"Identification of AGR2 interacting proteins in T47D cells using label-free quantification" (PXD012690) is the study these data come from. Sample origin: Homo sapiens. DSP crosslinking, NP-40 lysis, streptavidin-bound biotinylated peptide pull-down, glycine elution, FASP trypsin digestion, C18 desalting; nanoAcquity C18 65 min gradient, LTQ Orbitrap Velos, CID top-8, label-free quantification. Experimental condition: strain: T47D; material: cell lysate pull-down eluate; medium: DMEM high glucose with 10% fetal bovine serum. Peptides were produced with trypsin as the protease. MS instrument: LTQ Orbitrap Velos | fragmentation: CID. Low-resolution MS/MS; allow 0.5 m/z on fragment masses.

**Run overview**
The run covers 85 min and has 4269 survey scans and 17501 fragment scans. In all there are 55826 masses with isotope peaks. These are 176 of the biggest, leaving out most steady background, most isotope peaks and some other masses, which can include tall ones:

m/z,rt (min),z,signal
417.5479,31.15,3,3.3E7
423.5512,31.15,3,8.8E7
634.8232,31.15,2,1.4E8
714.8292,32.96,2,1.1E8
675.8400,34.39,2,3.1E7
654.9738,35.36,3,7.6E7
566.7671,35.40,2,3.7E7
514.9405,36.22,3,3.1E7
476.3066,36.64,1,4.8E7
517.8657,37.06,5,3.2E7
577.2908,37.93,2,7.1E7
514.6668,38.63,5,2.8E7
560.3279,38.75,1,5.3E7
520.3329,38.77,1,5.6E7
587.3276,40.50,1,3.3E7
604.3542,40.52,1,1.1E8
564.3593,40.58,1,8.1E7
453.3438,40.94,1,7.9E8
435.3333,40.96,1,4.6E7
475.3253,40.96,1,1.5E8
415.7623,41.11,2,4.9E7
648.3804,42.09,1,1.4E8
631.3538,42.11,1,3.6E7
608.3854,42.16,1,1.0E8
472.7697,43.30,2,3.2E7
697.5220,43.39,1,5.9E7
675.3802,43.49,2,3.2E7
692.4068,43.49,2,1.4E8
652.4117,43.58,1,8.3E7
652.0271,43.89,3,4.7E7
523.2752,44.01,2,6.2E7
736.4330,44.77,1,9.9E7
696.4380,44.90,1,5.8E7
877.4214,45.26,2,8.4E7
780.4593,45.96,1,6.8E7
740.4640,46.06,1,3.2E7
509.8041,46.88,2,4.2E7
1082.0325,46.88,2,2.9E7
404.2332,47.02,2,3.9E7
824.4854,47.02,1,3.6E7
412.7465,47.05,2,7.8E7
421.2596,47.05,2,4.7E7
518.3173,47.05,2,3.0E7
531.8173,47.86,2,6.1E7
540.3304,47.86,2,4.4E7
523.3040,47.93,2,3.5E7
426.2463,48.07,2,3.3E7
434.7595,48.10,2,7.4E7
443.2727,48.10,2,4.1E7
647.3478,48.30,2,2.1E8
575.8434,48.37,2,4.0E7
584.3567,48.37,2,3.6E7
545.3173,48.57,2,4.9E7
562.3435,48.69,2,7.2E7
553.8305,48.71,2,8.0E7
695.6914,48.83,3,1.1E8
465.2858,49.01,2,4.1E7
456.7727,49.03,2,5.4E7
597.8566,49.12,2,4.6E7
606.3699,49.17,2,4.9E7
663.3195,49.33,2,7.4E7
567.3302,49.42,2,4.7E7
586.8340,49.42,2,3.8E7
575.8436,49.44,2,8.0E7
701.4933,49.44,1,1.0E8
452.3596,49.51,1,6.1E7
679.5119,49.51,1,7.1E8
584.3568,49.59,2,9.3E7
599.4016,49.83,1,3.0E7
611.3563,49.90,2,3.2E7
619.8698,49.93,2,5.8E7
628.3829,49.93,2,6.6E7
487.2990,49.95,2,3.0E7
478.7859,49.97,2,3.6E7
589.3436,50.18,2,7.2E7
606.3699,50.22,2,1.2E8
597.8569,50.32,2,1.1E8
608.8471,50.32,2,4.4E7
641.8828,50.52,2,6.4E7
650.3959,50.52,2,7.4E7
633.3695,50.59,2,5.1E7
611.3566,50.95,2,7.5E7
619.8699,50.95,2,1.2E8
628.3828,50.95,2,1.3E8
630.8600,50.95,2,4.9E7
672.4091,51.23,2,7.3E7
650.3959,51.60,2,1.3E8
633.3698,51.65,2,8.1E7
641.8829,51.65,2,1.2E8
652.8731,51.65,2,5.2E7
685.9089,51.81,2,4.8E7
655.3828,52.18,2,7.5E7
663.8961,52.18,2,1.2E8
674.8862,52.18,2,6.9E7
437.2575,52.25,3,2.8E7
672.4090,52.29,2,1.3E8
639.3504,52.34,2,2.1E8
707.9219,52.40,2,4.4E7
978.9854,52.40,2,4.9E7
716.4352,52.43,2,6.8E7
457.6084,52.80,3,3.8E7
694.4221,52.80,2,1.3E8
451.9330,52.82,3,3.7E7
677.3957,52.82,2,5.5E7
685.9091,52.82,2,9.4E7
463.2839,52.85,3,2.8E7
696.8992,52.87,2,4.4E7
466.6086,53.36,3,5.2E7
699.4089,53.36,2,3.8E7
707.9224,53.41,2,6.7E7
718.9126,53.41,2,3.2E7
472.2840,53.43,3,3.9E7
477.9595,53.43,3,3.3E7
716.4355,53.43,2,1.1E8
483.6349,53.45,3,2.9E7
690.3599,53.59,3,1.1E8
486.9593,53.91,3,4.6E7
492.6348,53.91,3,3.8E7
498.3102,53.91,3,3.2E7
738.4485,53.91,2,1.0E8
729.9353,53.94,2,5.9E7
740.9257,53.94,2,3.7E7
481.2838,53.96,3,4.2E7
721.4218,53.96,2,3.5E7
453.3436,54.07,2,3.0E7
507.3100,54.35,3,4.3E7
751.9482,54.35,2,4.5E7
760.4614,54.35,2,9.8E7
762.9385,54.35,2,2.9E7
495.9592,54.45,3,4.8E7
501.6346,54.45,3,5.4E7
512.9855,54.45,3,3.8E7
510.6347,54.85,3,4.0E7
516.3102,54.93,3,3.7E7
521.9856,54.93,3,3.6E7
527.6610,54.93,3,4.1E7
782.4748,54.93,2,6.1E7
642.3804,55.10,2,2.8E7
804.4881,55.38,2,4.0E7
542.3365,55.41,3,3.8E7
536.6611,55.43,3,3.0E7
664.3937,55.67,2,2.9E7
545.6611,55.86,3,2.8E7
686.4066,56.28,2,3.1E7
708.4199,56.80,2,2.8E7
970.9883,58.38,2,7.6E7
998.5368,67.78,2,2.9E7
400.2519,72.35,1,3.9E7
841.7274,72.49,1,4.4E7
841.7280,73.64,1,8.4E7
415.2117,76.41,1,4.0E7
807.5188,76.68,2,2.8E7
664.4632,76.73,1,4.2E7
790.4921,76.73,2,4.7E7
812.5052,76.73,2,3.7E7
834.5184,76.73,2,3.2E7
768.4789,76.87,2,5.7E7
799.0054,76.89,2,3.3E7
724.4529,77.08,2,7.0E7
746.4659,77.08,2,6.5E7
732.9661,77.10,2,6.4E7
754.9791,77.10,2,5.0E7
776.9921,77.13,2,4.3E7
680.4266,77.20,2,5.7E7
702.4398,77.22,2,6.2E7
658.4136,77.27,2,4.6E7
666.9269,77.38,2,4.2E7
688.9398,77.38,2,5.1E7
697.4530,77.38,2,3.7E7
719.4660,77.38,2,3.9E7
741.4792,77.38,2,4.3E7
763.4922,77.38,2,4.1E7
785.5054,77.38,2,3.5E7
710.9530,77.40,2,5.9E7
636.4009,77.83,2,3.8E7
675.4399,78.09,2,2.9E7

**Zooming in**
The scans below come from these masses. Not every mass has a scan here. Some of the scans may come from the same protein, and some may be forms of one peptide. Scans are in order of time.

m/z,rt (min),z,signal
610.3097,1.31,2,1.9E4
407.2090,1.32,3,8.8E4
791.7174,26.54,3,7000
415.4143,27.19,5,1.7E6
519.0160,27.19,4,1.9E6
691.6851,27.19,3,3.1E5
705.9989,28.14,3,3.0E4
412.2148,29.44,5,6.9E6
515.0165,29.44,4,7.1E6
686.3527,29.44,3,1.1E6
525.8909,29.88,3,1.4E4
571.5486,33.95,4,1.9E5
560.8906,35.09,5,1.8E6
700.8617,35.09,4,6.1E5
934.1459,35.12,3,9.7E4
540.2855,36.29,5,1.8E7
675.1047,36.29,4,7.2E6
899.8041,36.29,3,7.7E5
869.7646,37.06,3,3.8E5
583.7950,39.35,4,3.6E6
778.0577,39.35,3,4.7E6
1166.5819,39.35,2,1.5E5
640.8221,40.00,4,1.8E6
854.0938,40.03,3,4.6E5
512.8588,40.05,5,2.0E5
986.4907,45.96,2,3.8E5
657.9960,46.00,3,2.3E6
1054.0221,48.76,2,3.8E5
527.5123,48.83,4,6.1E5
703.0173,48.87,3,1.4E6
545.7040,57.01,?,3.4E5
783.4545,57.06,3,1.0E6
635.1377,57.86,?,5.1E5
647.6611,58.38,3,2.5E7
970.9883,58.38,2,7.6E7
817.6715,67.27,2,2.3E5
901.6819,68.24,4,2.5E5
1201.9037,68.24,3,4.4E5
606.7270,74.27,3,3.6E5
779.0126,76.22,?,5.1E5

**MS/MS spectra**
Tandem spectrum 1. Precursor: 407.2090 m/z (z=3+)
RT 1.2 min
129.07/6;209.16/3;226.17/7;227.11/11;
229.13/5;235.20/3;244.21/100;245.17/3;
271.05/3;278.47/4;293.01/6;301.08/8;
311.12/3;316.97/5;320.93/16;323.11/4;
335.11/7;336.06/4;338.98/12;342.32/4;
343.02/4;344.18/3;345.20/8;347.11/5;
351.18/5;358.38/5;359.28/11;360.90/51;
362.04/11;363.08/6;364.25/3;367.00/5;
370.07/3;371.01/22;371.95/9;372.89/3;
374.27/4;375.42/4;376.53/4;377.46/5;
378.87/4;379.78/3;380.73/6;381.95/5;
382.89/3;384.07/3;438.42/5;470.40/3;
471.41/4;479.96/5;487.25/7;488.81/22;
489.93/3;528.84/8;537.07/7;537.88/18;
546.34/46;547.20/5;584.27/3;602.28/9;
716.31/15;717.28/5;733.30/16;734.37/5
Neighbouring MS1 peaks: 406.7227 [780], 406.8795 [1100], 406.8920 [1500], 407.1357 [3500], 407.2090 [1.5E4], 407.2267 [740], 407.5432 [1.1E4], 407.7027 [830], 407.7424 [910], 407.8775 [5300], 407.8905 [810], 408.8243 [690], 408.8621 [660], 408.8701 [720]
What each peak is: 244.21 = y2; 345.20 = y3; 359.28 = y7++; 546.34 = y10++; 488.81 = b9++; 227.11 = y2-NH3
Sequence: QRSMSPTSTPK (very strong, 98%)
From: Pre-mRNA cleavage complex 2 protein Pcf11 (PCF11, O94913)

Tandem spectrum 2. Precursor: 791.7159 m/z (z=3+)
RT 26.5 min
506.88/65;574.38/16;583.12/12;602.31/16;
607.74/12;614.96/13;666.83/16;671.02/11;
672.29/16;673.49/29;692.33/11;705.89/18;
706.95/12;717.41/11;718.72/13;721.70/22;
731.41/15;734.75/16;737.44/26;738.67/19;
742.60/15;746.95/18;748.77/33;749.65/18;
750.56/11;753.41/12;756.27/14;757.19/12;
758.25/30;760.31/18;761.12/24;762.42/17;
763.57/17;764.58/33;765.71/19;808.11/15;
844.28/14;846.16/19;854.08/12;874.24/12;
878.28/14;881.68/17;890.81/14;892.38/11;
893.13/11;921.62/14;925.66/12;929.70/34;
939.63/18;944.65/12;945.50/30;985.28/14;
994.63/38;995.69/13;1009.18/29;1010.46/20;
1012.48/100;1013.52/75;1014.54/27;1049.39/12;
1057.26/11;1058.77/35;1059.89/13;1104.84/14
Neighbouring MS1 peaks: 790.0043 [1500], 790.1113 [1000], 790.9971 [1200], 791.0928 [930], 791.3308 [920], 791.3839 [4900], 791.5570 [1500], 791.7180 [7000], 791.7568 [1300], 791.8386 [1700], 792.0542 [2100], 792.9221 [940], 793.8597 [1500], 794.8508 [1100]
What each peak is: 1012.48 = y9; 506.88 = y9++; 764.58 = y14++; 808.11 = y15++; 929.70 = y18++; 1058.77 = y20++; 748.77 = y21+++; 602.31 = b6; 758.25 = b8; 1057.26 = b21++
Sequence: AGKEESGVSVSNSQPTNESHSIK picked at isotope +1 (moderate, 75%) or AGKEESGVSVSNSQ[Deamidated]PTNESHSIK (very weak, 10%)
From: Equilibrative nucleoside transporter 1 (SLC29A1, Q99808)

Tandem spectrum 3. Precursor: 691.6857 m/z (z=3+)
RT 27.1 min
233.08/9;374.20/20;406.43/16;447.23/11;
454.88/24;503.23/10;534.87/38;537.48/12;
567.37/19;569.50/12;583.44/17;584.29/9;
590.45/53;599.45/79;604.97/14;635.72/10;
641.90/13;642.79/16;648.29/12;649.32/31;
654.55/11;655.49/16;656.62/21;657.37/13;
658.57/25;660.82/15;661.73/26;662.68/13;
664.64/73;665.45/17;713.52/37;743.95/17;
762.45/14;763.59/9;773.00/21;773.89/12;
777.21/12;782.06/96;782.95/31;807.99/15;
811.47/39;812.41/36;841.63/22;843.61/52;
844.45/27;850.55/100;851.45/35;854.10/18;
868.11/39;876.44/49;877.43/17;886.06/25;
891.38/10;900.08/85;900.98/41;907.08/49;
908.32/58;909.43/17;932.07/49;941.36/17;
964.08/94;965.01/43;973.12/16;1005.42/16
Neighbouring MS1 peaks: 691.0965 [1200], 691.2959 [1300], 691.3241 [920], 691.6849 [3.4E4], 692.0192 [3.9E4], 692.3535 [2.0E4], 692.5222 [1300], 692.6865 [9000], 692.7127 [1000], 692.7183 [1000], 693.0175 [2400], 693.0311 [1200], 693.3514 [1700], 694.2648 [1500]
What each peak is: 811.47 = y7; 406.43 = y7++; 908.32 = y8; 454.88 = y8++; 534.87 = y9++; 599.45 = y10++; 713.52 = y12++; 782.06 = y13++; 850.55 = y14++; 907.08 = y15++; 374.20 = b3; 648.29 = b5; 876.44 = b7; 1005.42 = b8; 503.23 = b8++; 583.44 = b9++; 743.95 = b12++; 807.99 = b13++; 843.61 = b14++; 900.08 = b15++; 233.08 = a2; 877.43 = b7 M+1; 909.43 = y8 M+1
Sequence: M[Oxidation]IIHHLDEC[Carbamidomethyl]PHSQALKK (very strong, 99%)
From: Anterior gradient protein 2 homolog (AGR2, O95994)

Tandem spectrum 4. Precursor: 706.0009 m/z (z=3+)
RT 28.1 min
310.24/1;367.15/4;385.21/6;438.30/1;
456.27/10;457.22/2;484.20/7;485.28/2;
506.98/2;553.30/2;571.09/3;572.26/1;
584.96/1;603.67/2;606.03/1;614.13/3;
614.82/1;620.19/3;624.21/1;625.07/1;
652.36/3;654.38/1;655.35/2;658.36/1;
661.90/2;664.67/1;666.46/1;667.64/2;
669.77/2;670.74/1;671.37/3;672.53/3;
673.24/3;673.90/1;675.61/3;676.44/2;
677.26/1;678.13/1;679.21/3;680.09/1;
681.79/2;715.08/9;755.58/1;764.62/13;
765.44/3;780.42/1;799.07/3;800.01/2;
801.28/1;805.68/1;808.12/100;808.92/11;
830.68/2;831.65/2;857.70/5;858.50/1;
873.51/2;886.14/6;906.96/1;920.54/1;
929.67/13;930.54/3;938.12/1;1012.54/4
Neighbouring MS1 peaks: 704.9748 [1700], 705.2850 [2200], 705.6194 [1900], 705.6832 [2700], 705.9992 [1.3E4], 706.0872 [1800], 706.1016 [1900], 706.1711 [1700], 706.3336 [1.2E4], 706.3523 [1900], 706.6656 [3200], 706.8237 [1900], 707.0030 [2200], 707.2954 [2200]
What each peak is: 1012.54 = y9; 671.37 = y12++; 715.08 = y13++; 808.12 = y15++; 857.70 = y16++; 886.14 = y17++; 929.67 = y18++; 385.21 = b4-H2O; 764.62 = y14++ or b15-H2O++
Sequence: EESGVSVSNSQPTNESHSIK (very strong, 99%)
From: Equilibrative nucleoside transporter 1 (SLC29A1, Q99808)

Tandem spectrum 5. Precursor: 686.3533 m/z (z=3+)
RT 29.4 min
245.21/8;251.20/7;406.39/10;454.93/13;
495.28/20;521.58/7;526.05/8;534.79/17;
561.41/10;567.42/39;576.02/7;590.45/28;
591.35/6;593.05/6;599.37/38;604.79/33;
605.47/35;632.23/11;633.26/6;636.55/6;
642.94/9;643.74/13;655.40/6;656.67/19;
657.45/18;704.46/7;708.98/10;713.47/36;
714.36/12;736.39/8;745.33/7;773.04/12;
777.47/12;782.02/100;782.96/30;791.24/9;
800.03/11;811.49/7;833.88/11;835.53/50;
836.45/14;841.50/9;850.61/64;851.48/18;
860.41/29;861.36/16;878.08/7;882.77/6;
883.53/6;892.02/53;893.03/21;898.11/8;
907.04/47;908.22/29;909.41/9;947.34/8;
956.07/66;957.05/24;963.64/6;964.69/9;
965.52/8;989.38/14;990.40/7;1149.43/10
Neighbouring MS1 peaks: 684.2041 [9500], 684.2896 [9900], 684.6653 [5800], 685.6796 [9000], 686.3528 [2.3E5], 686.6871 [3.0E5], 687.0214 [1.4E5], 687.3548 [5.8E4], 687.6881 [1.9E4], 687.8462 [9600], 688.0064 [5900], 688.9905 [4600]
Compared with scan 3, the neutral mass is about 16.00 Da lighter. Shared peaks include scan 3's y7++, y8++, y9++, y10++, y12++, y13++, y14++ and y15++. Shifted by that mass, divided by the ion's charge: scan 3's b5 to 632.23, b7 to 860.41, b8 to 989.38, b13++ to 800.03, b14++ to 835.53.
What each peak is: 811.49 = y7; 406.39 = y7++; 454.93 = y8++; 534.79 = y9++; 599.37 = y10++; 656.67 = y11++; 713.47 = y12++; 782.02 = y13++; 521.58 = y13+++; 850.61 = y14++; 567.42 = y14+++; 907.04 = y15++; 963.64 = y16++; 642.94 = y16+++; 245.21 = b2; 632.23 = b5; 745.33 = b6; 860.41 = b7; 989.38 = b8; 1149.43 = b9; 800.03 = b13++; 835.53 = b14++; 892.02 = b15++; 956.07 = b16++; 590.45 = y10-H2O++; 704.46 = y12-H2O++; 773.04 = y13-H2O++; 841.50 = y14-H2O++; 898.11 = y15-H2O++; 882.77 = b15-H2O++; 495.28 = b4 or b8++; 861.36 = b7 M+1; 990.40 = b8 M+1
Sequence: MIIHHLDEC[Carbamidomethyl]PHSQALKK (very strong, 99%)
From: Anterior gradient protein 2 homolog (AGR2, O95994)

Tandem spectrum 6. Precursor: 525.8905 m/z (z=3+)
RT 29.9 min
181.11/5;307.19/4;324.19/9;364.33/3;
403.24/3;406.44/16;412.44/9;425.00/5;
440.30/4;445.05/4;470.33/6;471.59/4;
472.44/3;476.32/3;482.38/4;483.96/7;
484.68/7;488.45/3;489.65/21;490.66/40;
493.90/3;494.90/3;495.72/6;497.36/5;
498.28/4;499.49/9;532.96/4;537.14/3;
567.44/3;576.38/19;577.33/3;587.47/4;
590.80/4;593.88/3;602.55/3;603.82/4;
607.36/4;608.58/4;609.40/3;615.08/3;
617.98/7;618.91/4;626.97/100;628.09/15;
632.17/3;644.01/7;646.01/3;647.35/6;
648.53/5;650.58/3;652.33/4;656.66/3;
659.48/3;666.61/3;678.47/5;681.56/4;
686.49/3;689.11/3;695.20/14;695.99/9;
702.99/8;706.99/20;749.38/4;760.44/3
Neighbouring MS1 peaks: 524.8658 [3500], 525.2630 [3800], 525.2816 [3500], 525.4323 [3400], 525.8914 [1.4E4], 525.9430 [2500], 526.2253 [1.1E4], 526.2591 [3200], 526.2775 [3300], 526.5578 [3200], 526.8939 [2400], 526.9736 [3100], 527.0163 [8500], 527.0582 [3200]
What each peak is: 307.19 = y2; 470.33 = y3; 607.36 = y4; 678.47 = y5; 749.38 = y6; 489.65 = y8++; 576.38 = y10++; 626.97 = y11++; 706.99 = y12++; 324.19 = b2; 412.44 = y11-H2O+++
Sequence: YC[Carbamidomethyl]TSSEVAAHYC[Carbamidomethyl]K (very strong, 99%)
From: Phospholipid-transporting ATPase ABCA3 (ABCA3, Q99758)

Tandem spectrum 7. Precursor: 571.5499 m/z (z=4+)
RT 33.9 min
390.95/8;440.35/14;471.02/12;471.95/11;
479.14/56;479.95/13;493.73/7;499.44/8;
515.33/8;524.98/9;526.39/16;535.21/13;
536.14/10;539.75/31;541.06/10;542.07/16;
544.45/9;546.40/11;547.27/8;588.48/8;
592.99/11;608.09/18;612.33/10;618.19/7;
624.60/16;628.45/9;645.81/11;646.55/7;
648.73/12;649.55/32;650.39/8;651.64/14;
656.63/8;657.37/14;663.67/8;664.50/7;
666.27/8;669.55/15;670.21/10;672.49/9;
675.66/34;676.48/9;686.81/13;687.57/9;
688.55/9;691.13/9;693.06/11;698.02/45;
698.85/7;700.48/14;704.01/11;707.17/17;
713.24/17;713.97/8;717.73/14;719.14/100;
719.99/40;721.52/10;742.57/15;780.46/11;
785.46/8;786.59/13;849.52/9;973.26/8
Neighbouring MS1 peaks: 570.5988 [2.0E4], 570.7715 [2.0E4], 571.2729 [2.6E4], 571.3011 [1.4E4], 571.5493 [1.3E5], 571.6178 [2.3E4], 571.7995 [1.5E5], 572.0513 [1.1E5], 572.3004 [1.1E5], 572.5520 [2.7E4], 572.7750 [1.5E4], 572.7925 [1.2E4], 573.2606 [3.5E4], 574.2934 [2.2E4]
What each peak is: 546.40 = y5; 780.46 = y7; 390.95 = y7++; 535.21 = y9++; 592.99 = y10++; 649.55 = y11++; 479.14 = y12+++; 786.59 = y13++; 973.26 = y16++; 719.14 = y18+++; 849.52 = b7; 493.73 = b8++; 608.09 = b10++; 672.49 = b11++; 675.66 = b17+++; 666.27 = y6-NH3
Sequence: KPLM[Oxidation]IIHHLDEC[Carbamidomethyl]PHSQALK (very strong, 99%)
From: Anterior gradient protein 2 homolog (AGR2, O95994)

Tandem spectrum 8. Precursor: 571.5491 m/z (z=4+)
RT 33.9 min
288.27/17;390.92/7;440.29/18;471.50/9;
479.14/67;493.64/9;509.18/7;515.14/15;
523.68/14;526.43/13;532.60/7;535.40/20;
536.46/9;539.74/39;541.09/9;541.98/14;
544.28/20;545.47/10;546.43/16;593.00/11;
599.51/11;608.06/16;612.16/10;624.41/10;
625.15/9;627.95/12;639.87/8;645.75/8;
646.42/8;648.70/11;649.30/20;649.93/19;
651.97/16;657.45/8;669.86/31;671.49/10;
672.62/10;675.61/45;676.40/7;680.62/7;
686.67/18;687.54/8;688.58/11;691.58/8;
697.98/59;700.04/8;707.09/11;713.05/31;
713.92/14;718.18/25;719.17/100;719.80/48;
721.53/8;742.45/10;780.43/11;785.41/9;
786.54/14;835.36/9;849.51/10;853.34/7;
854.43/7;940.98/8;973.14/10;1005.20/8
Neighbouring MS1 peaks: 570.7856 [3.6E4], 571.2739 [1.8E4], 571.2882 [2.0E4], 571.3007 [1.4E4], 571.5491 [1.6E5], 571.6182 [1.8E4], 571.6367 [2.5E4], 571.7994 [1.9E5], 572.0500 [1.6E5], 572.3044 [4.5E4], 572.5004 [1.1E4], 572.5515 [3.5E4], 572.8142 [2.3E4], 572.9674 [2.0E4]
The same precursor as scan 7 and at about the same time. Recurring here: scan 7's y7, y7++, y9++, y10++, y12+++, y13++, y16++ and y18+++.
What each peak is: 546.43 = y5; 780.43 = y7; 390.92 = y7++; 535.40 = y9++; 593.00 = y10++; 718.18 = y12++; 479.14 = y12+++; 786.54 = y13++; 973.14 = y16++; 719.17 = y18+++; 849.51 = b7; 608.06 = b10++; 672.62 = b11++; 675.61 = b17+++; 649.30 = y11++ or y16+++
Sequence: KPLM[Oxidation]IIHHLDEC[Carbamidomethyl]PHSQALK (very strong, 99%)
From: Anterior gradient protein 2 homolog (AGR2, O95994)

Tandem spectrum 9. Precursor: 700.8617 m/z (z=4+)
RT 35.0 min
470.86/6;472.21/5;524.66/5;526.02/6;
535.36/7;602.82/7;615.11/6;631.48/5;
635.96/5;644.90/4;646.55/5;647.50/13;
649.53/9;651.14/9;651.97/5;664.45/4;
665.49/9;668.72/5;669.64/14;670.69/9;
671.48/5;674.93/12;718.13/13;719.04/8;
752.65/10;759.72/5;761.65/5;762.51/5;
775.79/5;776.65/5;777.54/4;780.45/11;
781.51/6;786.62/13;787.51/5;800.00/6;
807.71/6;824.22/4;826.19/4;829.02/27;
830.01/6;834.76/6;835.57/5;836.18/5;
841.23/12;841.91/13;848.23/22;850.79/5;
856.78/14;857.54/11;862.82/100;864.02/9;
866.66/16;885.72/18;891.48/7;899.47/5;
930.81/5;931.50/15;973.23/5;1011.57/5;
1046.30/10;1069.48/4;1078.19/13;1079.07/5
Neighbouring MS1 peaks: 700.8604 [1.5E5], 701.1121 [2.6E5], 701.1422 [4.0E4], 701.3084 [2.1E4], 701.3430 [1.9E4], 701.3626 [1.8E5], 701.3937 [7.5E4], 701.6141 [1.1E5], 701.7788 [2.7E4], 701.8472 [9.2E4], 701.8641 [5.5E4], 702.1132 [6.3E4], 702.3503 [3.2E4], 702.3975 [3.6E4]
Relative to scan 7, the neutral mass is about 517.25 Da heavier. The peaks in common include that scan's y7 and y13++. Shifted by that mass, divided by the ion's charge: that scan's b10++ to 866.66 (b15++ here).
What each peak is: 780.45 = y7; 1069.48 = y9; 718.13 = y12++; 786.62 = y13++; 1078.19 = y18++; 829.02 = y21+++; 862.82 = y22+++; 866.66 = b15++; 885.72 = b23+++; 752.65 = b13++ or b19+++; 781.51 = y7 M+1
Sequence: SKTSNKPLM[Oxidation]IIHHLDEC[Carbamidomethyl]PHSQALK (very strong, 99%)
From: Anterior gradient protein 2 homolog (AGR2, O95994)

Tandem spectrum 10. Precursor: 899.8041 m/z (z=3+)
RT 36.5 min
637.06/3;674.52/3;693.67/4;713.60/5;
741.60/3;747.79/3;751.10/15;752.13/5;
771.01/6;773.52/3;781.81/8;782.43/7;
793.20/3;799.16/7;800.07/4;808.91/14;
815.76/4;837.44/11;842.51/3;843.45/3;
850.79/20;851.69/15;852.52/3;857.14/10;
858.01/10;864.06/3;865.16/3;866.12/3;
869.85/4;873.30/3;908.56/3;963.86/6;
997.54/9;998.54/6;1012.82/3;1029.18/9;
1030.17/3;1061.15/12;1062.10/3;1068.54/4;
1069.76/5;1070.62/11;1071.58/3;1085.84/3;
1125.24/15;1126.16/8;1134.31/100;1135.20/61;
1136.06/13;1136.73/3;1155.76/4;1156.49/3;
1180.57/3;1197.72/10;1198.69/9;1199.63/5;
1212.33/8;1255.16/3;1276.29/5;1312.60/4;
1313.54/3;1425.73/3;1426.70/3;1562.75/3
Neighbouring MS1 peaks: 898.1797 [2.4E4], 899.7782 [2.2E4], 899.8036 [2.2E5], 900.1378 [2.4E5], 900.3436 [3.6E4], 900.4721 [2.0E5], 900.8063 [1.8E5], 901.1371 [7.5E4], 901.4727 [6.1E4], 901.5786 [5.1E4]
Relative to scan 5, this peptide measures about 640.35 Da heavier. Shared peaks include scan 5's y12++ and y14++. Shifted by that mass, divided by the ion's charge: scan 5's b14++ to 1155.76 (b20++ here), b15++ to 1212.33 (b21++ here), b16++ to 1276.29 (b22++ here).
What each peak is: 674.52 = y6; 908.56 = y8; 1068.54 = y9; 1197.72 = y10; 1312.60 = y11; 1425.73 = y12; 713.60 = y12++; 1562.75 = y13; 850.79 = y14++; 1029.18 = y17++; 1085.84 = y18++; 1134.31 = y19++; 1255.16 = y21++; 837.44 = y21+++; 693.67 = b12++; 751.10 = b13++; 1155.76 = b20++; 1212.33 = b21++; 1276.29 = b22++; 1180.57 = y10-NH3; 1125.24 = y19-H2O++; 1198.69 = y10 M+1; 1313.54 = y11 M+1; 1426.70 = y12 M+1
Sequence: TSNKPLMIIHHLDEC[Carbamidomethyl]PHSQALKK (very strong, 99%)
From: Anterior gradient protein 2 homolog (AGR2, O95994)

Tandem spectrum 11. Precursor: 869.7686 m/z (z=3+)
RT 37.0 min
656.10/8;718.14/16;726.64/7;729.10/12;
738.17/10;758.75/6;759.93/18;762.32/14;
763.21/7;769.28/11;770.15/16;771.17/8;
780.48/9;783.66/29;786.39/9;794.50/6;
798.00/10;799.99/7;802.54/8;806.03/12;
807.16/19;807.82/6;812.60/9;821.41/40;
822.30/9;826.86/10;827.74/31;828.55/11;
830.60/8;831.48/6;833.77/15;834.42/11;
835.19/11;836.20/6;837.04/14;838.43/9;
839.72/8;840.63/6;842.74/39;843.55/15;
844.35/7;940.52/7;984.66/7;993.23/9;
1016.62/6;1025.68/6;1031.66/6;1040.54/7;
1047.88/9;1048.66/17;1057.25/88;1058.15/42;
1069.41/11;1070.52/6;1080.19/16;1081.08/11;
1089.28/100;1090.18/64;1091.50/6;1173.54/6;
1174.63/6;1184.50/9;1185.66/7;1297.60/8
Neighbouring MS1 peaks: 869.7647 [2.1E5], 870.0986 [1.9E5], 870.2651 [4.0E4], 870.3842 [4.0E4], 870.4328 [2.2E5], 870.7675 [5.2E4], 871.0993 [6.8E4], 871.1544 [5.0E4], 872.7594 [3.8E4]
What each peak is: nothing assigned
Sequence: no confident match

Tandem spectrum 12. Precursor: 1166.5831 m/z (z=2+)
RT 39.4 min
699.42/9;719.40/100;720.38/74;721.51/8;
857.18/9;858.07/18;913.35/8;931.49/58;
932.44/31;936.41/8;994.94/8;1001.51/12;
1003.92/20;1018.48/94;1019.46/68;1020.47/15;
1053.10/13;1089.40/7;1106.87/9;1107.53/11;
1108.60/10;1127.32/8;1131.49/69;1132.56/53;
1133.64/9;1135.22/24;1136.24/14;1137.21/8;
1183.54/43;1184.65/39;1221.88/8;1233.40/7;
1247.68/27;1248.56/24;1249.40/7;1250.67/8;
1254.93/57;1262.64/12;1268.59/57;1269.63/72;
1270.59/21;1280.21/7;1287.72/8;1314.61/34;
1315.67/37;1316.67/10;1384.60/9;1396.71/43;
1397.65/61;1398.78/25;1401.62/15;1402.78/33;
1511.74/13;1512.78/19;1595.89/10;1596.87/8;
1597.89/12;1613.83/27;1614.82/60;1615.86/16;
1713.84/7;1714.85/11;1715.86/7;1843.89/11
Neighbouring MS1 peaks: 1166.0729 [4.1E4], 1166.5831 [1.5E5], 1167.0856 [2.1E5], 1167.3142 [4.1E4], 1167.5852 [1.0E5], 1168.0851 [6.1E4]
What each peak is: 719.40 = y6; 931.49 = y8; 1018.48 = y9; 1131.49 = y10; 1268.59 = y11; 1396.71 = y12; 1511.74 = y13; 1713.84 = y15; 1053.10 = y18++; 936.41 = b8; 1314.61 = b11; 1401.62 = b12; 1613.83 = b14; 913.35 = y8-H2O; 1001.51 = y9-NH3; 1250.67 = y11-H2O; 1183.54 = b10-H2O; 1384.60 = b12-NH3; 932.44 = y8 M+1; 1019.46 = y9 M+1; 1132.56 = y10 M+1; 1184.65 = b10-H2O M+1
Sequence: NLVYETTDKHLSPDGQYVPR (very strong, 99%)
From: Anterior gradient protein 2 homolog (AGR2, O95994)

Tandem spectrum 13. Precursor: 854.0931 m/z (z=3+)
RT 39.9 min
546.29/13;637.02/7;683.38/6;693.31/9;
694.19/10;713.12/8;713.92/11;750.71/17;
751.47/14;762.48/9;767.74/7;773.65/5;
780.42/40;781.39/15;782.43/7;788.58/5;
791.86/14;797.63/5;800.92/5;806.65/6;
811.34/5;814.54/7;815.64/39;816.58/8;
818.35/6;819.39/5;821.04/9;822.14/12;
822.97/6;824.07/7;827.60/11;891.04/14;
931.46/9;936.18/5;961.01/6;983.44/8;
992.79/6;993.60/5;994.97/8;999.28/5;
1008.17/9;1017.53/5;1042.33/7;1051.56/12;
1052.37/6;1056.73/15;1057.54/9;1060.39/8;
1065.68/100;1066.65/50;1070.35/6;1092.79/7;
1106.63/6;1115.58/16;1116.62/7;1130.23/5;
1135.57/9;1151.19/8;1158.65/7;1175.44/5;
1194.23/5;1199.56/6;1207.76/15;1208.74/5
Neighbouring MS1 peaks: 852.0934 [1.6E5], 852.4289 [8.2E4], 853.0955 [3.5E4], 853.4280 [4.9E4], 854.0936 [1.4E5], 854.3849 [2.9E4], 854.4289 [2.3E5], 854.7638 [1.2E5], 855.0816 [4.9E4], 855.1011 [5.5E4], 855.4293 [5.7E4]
Relative to scan 10, this peptide measures about 137.13 Da lighter. Shared peaks include scan 10's b12++ and b13++. Shifted by that mass, divided by the ion's charge: that scan's b22++ to 1207.76 (b21++ here), y9 to 931.46 (y8 here), y10 to 1060.39 (y9 here), y11 to 1175.44 (y10 here), y19++ to 1065.68 (y18++ here).
What each peak is: 546.29 = y5; 683.38 = y6; 780.42 = y7; 931.46 = y8; 1060.39 = y9; 1175.44 = y10; 713.12 = y12++; 1065.68 = y18++; 1135.57 = b10; 637.02 = b11++; 693.31 = b12++; 750.71 = b13++; 815.64 = b14++; 891.04 = b15++; 1051.56 = b18++; 1115.58 = b19++; 1151.19 = b20++; 1207.76 = b21++; 762.48 = y7-H2O; 1056.73 = y18-H2O++; 1008.17 = b17++ or y17-H2O++; 781.39 = y7 M+1
Sequence: TSNKPLMIIHHLDEC[Trioxidation]PHSQALK (strong, 90%)
From: Anterior gradient protein 2 homolog (AGR2, O95994)

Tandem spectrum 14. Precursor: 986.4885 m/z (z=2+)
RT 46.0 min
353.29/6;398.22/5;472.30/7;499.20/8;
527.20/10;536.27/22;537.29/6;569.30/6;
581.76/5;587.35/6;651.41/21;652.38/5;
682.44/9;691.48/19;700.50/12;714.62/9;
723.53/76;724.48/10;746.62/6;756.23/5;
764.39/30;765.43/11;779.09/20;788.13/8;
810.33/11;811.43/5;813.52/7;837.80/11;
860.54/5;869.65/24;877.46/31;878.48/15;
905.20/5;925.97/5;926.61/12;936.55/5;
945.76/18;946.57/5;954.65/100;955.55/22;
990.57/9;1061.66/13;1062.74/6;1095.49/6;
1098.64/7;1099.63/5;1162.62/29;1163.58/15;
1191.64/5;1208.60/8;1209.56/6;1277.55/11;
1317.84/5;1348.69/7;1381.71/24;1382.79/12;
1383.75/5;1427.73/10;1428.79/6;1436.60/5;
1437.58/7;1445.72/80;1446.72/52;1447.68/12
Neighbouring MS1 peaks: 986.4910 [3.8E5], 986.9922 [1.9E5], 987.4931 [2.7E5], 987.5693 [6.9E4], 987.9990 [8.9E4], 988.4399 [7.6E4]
What each peak is: 536.27 = y4; 651.41 = y5; 764.39 = y6; 877.46 = y7; 990.57 = y8; 1061.66 = y9; 1162.62 = y10; 581.76 = y10++; 1277.55 = y11; 1348.69 = y12; 1445.72 = y13; 723.53 = y13++; 788.13 = y14++; 869.65 = y15++; 398.22 = b3; 527.20 = b4; 810.33 = b7; 1095.49 = b10; 1208.60 = b11; 1436.60 = b13; 1427.73 = y13-H2O; 714.62 = y13-H2O++; 779.09 = y14-H2O++; 499.20 = a4; 537.29 = y4 M+1; 652.38 = y5 M+1; 765.43 = y6 M+1; 811.43 = b7 M+1; 878.48 = y7 M+1; 1062.74 = y9 M+1; 1163.58 = y10 M+1; 1209.56 = b11 M+1; 1446.72 = y13 M+1
Sequence: YAYEPADTALLLDNM[Oxidation]KK (very strong, 99%)
From: Anterior gradient protein 2 homolog (AGR2, O95994)

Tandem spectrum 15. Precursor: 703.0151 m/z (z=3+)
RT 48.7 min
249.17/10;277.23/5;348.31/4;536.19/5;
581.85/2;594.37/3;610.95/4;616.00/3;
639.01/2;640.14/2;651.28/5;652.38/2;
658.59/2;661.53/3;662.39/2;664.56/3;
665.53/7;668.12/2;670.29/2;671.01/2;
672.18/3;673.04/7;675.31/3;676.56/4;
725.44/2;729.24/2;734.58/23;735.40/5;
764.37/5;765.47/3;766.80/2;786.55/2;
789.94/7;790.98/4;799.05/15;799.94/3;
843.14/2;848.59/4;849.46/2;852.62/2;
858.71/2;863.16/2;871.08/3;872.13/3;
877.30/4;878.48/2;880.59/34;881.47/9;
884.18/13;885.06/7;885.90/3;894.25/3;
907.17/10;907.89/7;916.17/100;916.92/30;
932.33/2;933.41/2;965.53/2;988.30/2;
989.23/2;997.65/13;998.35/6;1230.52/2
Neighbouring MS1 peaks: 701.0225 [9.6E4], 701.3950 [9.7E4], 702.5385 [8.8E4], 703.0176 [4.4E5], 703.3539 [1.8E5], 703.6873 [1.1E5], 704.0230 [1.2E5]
Compared with scan 14, this peptide measures about 135.06 Da heavier. The peaks in common include scan 14's y4, y5, y6 and y7. Shifted by that mass: scan 14's b10 to 1230.52 (b11 here).
What each peak is: 536.19 = y4; 651.28 = y5; 764.37 = y6; 877.30 = y7; 799.05 = y14++; 880.59 = y15++; 916.17 = y16++; 997.65 = y17++; 277.23 = b2; 348.31 = b3; 1230.52 = b11; 616.00 = b11++; 907.17 = y16-H2O++; 249.17 = a2; 652.38 = y5 M+1; 765.47 = y6 M+1; 878.48 = y7 M+1
Sequence: LYAYEPADTALLLDNM[Oxidation]KK with a sodium ion in place of a proton (+21.982 Da) (unlocalised) (strong, 90%)
From: Anterior gradient protein 2 homolog (AGR2, O95994)

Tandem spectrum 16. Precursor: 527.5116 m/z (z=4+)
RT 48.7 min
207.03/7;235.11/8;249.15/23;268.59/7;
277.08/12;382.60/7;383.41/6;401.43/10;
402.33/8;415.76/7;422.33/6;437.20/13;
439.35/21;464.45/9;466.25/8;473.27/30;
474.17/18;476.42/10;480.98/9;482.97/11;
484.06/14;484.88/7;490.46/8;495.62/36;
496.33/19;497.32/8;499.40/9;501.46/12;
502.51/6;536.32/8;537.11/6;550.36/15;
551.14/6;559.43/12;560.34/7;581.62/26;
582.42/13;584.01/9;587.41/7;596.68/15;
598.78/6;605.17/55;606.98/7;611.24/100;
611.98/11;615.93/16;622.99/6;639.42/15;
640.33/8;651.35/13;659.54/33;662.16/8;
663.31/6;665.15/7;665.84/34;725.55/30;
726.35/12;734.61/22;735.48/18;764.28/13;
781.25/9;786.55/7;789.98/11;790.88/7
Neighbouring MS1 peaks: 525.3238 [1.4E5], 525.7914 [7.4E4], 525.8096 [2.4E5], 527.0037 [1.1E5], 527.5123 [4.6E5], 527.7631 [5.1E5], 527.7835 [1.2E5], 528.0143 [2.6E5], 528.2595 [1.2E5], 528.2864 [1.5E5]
Same neutral mass as scan 15, at another charge and at about the same time. Recurring here: scan 15's b2, b11++, y4, y5 and y6.
What each peak is: 422.33 = y3; 536.32 = y4; 651.35 = y5; 764.28 = y6; 439.35 = y7++; 495.62 = y8++; 639.42 = y11++; 611.24 = y16+++; 277.08 = b2; 662.16 = b5; 559.43 = b10++; 615.93 = b11++; 786.55 = b14++; 550.36 = b10-H2O++; 249.15 = a2
Sequence: LYAYEPADTALLLDNM[Oxidation]KK and a sodium ion in place of a proton (+21.982 Da), position not fixed by the fragments (strong, 90%)
From: Anterior gradient protein 2 homolog (AGR2, O95994)

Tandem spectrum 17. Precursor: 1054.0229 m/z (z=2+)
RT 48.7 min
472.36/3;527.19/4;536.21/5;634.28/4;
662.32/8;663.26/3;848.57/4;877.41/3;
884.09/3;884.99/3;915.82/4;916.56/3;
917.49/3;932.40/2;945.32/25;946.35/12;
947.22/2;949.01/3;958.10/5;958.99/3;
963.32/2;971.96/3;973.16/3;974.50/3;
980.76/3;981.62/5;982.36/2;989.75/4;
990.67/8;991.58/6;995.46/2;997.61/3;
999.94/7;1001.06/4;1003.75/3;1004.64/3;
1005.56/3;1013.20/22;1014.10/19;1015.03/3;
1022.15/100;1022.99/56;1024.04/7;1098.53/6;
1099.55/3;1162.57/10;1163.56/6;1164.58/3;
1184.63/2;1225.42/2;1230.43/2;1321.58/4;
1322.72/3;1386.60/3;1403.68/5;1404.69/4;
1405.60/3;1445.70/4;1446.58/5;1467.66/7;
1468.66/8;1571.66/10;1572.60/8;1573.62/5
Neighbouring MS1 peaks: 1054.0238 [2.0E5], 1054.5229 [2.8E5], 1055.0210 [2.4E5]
What each peak is: 536.21 = y4; 877.41 = y7; 1162.57 = y10; 1467.66 = y13; 945.32 = b8; 1230.43 = b11; 1571.66 = b14; 634.28 = y5-NH3; 946.35 = b8 M+1; 1163.56 = y10 M+1; 1468.66 = y13 M+1; 1572.60 = b14 M+1
Sequence: LYAYEPADTALLLDNM[Oxidation]KK, carrying a sodium ion in place of a proton (+21.982 Da) at an undetermined site (weak, 40%)
From: Anterior gradient protein 2 homolog (AGR2, O95994), if the peptide is right

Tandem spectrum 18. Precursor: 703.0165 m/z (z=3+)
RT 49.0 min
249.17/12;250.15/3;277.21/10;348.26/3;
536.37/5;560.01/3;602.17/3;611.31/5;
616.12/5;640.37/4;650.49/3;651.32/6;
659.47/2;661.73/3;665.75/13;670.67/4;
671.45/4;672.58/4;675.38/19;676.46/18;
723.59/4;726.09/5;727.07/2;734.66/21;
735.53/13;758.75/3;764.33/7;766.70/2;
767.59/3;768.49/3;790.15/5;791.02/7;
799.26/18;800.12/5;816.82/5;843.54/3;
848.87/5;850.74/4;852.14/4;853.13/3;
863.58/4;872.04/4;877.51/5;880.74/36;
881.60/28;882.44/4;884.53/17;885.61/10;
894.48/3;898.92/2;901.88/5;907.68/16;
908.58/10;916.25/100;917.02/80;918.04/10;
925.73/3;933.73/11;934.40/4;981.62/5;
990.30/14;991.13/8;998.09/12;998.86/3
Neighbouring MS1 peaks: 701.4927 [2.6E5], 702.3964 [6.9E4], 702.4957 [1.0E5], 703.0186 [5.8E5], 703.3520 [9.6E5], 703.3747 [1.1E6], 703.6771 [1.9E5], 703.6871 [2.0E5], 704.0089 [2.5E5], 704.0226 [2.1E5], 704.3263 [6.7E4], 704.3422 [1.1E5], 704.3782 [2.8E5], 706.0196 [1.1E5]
Same precursor as scan 15 and at about the same time. A modification may sit on another residue here, which would move the fragments between the two sites. Recurring here: that scan's b3, y4, y5, y6, y7, y14++, y15++ and y16++.
What each peak is: 536.37 = y4; 651.32 = y5; 764.33 = y6; 877.51 = y7; 650.49 = y11++; 734.66 = y13++; 799.26 = y14++; 880.74 = y15++; 916.25 = y16++; 665.75 = y17+++; 277.21 = b2; 348.26 = b3; 640.37 = b5; 249.17 = a2
Sequence: LYAYEPADTALLLDNM[Oxidation]KK with a sodium ion in place of a proton (+21.982 Da); the site is not settled (strong, 90%)
From: Anterior gradient protein 2 homolog (AGR2, O95994)

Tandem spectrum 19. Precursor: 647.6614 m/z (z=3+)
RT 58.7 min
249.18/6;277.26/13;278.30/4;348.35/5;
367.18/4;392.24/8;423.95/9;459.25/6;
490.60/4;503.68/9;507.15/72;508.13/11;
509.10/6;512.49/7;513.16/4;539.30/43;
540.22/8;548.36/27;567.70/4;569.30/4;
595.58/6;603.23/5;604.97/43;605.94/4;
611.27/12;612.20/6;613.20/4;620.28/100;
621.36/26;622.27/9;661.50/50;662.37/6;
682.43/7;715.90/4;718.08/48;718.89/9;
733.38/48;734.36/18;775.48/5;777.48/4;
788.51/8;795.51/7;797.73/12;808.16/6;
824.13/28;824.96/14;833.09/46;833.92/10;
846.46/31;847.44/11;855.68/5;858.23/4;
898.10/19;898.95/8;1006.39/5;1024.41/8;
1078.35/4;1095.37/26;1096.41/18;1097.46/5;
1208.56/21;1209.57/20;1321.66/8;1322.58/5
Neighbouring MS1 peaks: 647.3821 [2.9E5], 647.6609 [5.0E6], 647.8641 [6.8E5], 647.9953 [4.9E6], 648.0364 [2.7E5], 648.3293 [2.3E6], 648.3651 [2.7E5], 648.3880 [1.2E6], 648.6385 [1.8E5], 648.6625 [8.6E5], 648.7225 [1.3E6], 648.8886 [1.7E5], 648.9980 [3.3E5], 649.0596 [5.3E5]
Compared with scan 15, the neutral mass is about 166.06 Da lighter. Shared peaks include that scan's b2. Moved by the same mass, divided by the ion's charge: scan 15's y14++ to 715.90 (y13++ here), y15++ to 797.73 (y14++ here), y16++ to 833.09 (y15++ here).
What each peak is: 392.24 = y3; 507.15 = y4; 620.28 = y5; 733.38 = y6; 367.18 = y6++; 846.46 = y7; 423.95 = y7++; 459.25 = y8++; 715.90 = y13++; 797.73 = y14++; 833.09 = y15++; 277.26 = b2; 1024.41 = b9; 1095.37 = b10; 548.36 = b10++; 1208.56 = b11; 604.97 = b11++; 1321.66 = b12; 661.50 = b12++; 718.08 = b13++; 775.48 = b14++; 898.10 = b16++; 788.51 = y14-H2O++; 1006.39 = b9-H2O; 503.68 = b9-H2O++; 539.30 = b10-H2O++; 249.18 = a2; 508.13 = y4 M+1; 621.36 = y5 M+1; 734.36 = y6 M+1; 847.44 = y7 M+1; 1096.41 = b10 M+1; 1209.57 = b11 M+1; 1322.58 = b12 M+1
Sequence: LYAYEPADTALLLDNMK (very strong, 99%)
From: Anterior gradient protein 2 homolog (AGR2, O95994)

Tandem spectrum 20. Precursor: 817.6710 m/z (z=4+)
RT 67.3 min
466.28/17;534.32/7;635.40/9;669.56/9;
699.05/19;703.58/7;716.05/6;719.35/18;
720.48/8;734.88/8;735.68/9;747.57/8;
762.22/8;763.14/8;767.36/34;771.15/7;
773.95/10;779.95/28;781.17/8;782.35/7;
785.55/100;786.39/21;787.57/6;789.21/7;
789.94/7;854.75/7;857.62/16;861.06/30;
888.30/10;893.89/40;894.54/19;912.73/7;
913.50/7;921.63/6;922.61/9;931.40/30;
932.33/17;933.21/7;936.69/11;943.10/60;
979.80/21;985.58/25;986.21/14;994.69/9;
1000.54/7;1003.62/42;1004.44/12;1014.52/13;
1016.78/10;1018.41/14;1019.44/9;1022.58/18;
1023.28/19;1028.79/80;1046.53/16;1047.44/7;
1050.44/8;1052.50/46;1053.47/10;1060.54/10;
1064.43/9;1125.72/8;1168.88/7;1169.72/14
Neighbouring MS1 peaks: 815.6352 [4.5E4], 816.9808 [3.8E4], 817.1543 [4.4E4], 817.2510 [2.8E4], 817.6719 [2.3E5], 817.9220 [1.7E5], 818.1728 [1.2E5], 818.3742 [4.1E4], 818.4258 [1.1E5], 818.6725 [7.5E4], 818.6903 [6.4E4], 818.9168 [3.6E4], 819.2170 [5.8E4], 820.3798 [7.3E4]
What each peak is: nothing assigned
Sequence: no reliable match

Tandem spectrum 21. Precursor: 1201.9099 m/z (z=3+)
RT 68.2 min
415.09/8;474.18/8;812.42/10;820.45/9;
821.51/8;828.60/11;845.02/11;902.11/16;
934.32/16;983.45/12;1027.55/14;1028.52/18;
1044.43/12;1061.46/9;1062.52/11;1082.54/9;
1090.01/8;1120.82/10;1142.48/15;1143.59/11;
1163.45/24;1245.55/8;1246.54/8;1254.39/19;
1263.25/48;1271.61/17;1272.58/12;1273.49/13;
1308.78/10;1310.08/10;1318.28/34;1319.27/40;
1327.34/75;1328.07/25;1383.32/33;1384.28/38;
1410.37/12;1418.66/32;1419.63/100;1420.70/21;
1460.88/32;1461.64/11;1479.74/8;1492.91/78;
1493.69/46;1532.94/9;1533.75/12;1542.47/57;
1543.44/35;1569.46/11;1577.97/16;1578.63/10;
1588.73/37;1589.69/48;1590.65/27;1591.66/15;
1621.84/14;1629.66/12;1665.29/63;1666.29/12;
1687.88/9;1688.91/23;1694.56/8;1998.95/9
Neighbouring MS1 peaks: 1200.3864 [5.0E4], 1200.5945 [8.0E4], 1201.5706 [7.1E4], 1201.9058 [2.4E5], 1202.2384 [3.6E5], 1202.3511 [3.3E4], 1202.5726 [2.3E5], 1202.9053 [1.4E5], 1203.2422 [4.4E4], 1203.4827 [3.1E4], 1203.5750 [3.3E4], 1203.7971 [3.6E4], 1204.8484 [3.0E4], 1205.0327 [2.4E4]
What each peak is: 812.42 = y7; 1028.52 = y9; 1419.63 = y12; 1589.69 = y14; 1688.91 = y15; 845.02 = y15++; 983.45 = y17++; 1163.45 = y20++; 1263.25 = y22++; 1327.34 = y23++; 1383.32 = y24++; 1492.91 = y26++; 1542.47 = y27++; 1577.97 = y28++; 902.11 = b16++; 1318.28 = y23-H2O++; 1410.37 = y25-H2O++; 1061.46 = b10-H2O; 1062.52 = b10-NH3; 1027.55 = b19-H2O++; 820.45 = b8-H2O or b15++; 1532.94 = y13 or b27++; 1420.70 = y12 M+1; 1590.65 = y14 M+1
Sequence: FQSSAVM[Oxidation]ALQEAC[Carbamidomethyl]EAYLVGLFEDTN[Deamidated]LC[Carbamidomethyl]AIHAK (moderate, 65%)
From: Histone H3.1 (H3C1, P68431), if the peptide is right

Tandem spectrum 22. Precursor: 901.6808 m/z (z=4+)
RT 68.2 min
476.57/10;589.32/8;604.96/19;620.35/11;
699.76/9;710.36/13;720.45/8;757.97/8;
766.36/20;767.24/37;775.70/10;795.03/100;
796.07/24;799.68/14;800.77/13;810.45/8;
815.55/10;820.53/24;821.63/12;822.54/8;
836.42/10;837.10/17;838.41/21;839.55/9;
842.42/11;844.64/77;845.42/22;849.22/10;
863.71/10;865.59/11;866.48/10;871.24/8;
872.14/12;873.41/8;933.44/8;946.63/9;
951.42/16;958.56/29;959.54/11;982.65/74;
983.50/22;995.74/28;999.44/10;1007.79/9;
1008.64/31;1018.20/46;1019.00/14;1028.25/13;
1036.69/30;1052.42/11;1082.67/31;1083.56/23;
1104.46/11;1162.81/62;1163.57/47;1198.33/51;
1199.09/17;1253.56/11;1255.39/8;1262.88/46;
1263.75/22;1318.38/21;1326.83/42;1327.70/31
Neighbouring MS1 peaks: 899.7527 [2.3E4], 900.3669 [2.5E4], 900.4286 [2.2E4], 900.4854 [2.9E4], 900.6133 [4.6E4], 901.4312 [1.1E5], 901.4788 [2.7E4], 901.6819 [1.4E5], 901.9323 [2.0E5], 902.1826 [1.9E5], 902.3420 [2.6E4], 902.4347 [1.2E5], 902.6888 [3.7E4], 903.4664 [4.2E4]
What each peak is: 766.36 = y13++; 795.03 = y14++; 844.64 = y15++; 982.65 = y17++; 1018.20 = y18++; 1082.67 = y19++; 1162.81 = y20++; 1198.33 = y21++; 1262.88 = y22++; 1326.83 = y23++; 620.35 = b6; 767.24 = b7; 838.41 = b8; 951.42 = b9; 958.56 = b17++; 1036.69 = b19++; 933.44 = b9-H2O; 810.45 = a8; 1253.56 = y11-H2O or y22-H2O++; 839.55 = b8 M+1
Sequence: FQSSAVM[Oxidation]ALQEAC[Carbamidomethyl]EAYLVGLFEDTNLC[Carbamidomethyl]AIHAK picked at isotope +1 (strong, 85%)
From: Histone H3.1 (H3C1, P68431)

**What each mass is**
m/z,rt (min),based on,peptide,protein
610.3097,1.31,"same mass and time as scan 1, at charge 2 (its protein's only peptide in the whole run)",QRSMSPTSTPK,PCF11 (rests on one peptide)
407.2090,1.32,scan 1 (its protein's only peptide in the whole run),QRSMSPTSTPK,PCF11 (rests on one peptide)
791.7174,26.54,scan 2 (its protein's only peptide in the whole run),AGKEESGVSVSNSQPTNESHSIK picked at isotope +1 (uncertain),SLC29A1 (rests on one peptide)
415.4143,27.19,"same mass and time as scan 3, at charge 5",M[Oxidation]IIHHLDEC[Carbamidomethyl]PHSQALKK,AGR2
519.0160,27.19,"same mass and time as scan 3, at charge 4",M[Oxidation]IIHHLDEC[Carbamidomethyl]PHSQALKK,AGR2
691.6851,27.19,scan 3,M[Oxidation]IIHHLDEC[Carbamidomethyl]PHSQALKK,AGR2
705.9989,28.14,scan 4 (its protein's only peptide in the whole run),EESGVSVSNSQPTNESHSIK,SLC29A1 (rests on one peptide)
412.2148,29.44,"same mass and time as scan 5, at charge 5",MIIHHLDEC[Carbamidomethyl]PHSQALKK,AGR2
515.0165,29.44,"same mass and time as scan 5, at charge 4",MIIHHLDEC[Carbamidomethyl]PHSQALKK,AGR2
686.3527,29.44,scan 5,MIIHHLDEC[Carbamidomethyl]PHSQALKK,AGR2
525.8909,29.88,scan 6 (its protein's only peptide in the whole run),YC[Carbamidomethyl]TSSEVAAHYC[Carbamidomethyl]K,ABCA3 (rests on one peptide)
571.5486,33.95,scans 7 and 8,KPLM[Oxidation]IIHHLDEC[Carbamidomethyl]PHSQALK,AGR2
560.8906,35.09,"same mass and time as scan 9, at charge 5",SKTSNKPLM[Oxidation]IIHHLDEC[Carbamidomethyl]PHSQALK,AGR2
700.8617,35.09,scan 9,SKTSNKPLM[Oxidation]IIHHLDEC[Carbamidomethyl]PHSQALK,AGR2
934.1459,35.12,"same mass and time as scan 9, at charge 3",SKTSNKPLM[Oxidation]IIHHLDEC[Carbamidomethyl]PHSQALK,AGR2
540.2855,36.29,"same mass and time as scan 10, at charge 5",TSNKPLMIIHHLDEC[Carbamidomethyl]PHSQALKK,AGR2
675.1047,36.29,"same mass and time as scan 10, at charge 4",TSNKPLMIIHHLDEC[Carbamidomethyl]PHSQALKK,AGR2
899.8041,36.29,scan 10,TSNKPLMIIHHLDEC[Carbamidomethyl]PHSQALKK,AGR2
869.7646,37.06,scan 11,unassigned,-
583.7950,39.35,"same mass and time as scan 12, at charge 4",NLVYETTDKHLSPDGQYVPR,AGR2
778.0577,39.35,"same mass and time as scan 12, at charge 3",NLVYETTDKHLSPDGQYVPR,AGR2
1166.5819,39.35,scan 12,NLVYETTDKHLSPDGQYVPR,AGR2
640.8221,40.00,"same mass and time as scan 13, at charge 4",TSNKPLMIIHHLDEC[Trioxidation]PHSQALK,AGR2
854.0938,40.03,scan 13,TSNKPLMIIHHLDEC[Trioxidation]PHSQALK,AGR2
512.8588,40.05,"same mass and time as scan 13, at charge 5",TSNKPLMIIHHLDEC[Trioxidation]PHSQALK,AGR2
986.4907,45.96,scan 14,YAYEPADTALLLDNM[Oxidation]KK,AGR2
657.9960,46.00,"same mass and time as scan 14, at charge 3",YAYEPADTALLLDNM[Oxidation]KK,AGR2
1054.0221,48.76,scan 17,LYAYEPADTALLLDNM[Oxidation]KK with a sodium ion in place of a proton (+21.982 Da); the site is not settled (only a guess),"AGR2, if the peptide is right"
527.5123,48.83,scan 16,LYAYEPADTALLLDNM[Oxidation]KK + a sodium ion in place of a proton (+21.982 Da) (site open),AGR2
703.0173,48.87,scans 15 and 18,"LYAYEPADTALLLDNM[Oxidation]KK, carrying a sodium ion in place of a proton (+21.982 Da) at an undetermined site",AGR2
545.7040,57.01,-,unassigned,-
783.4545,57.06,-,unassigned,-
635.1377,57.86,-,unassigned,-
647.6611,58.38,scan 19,LYAYEPADTALLLDNMK,AGR2
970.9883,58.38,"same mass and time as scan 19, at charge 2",LYAYEPADTALLLDNMK,AGR2
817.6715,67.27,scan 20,unassigned,-
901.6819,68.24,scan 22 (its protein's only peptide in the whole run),FQSSAVM[Oxidation]ALQEAC[Carbamidomethyl]EAYLVGLFEDTNLC[Carbamidomethyl]AIHAK picked at isotope +1,H3C1 (rests on one peptide)
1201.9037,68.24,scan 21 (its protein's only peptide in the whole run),FQSSAVM[Oxidation]ALQEAC[Carbamidomethyl]EAYLVGLFEDTN[Deamidated]LC[Carbamidomethyl]AIHAK (uncertain),"H3C1, if the peptide is right (rests on one peptide)"
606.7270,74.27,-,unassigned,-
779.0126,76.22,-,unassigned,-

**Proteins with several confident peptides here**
- Scans 2 and 4: 2 peptides of Equilibrative nucleoside transporter 1 (SLC29A1, Q99808). These scans cover residues 261-283 of its 456 residues.
- Scans 3, 5, 7, 8, 9, 10, 12, 13, 14, 15, 16, 18 and 19: 9 peptides of Anterior gradient protein 2 homolog (AGR2, O95994). These scans cover residues 65-89, 108-127 and 149-166 of its 175 residues. Scan 17 may belong here too.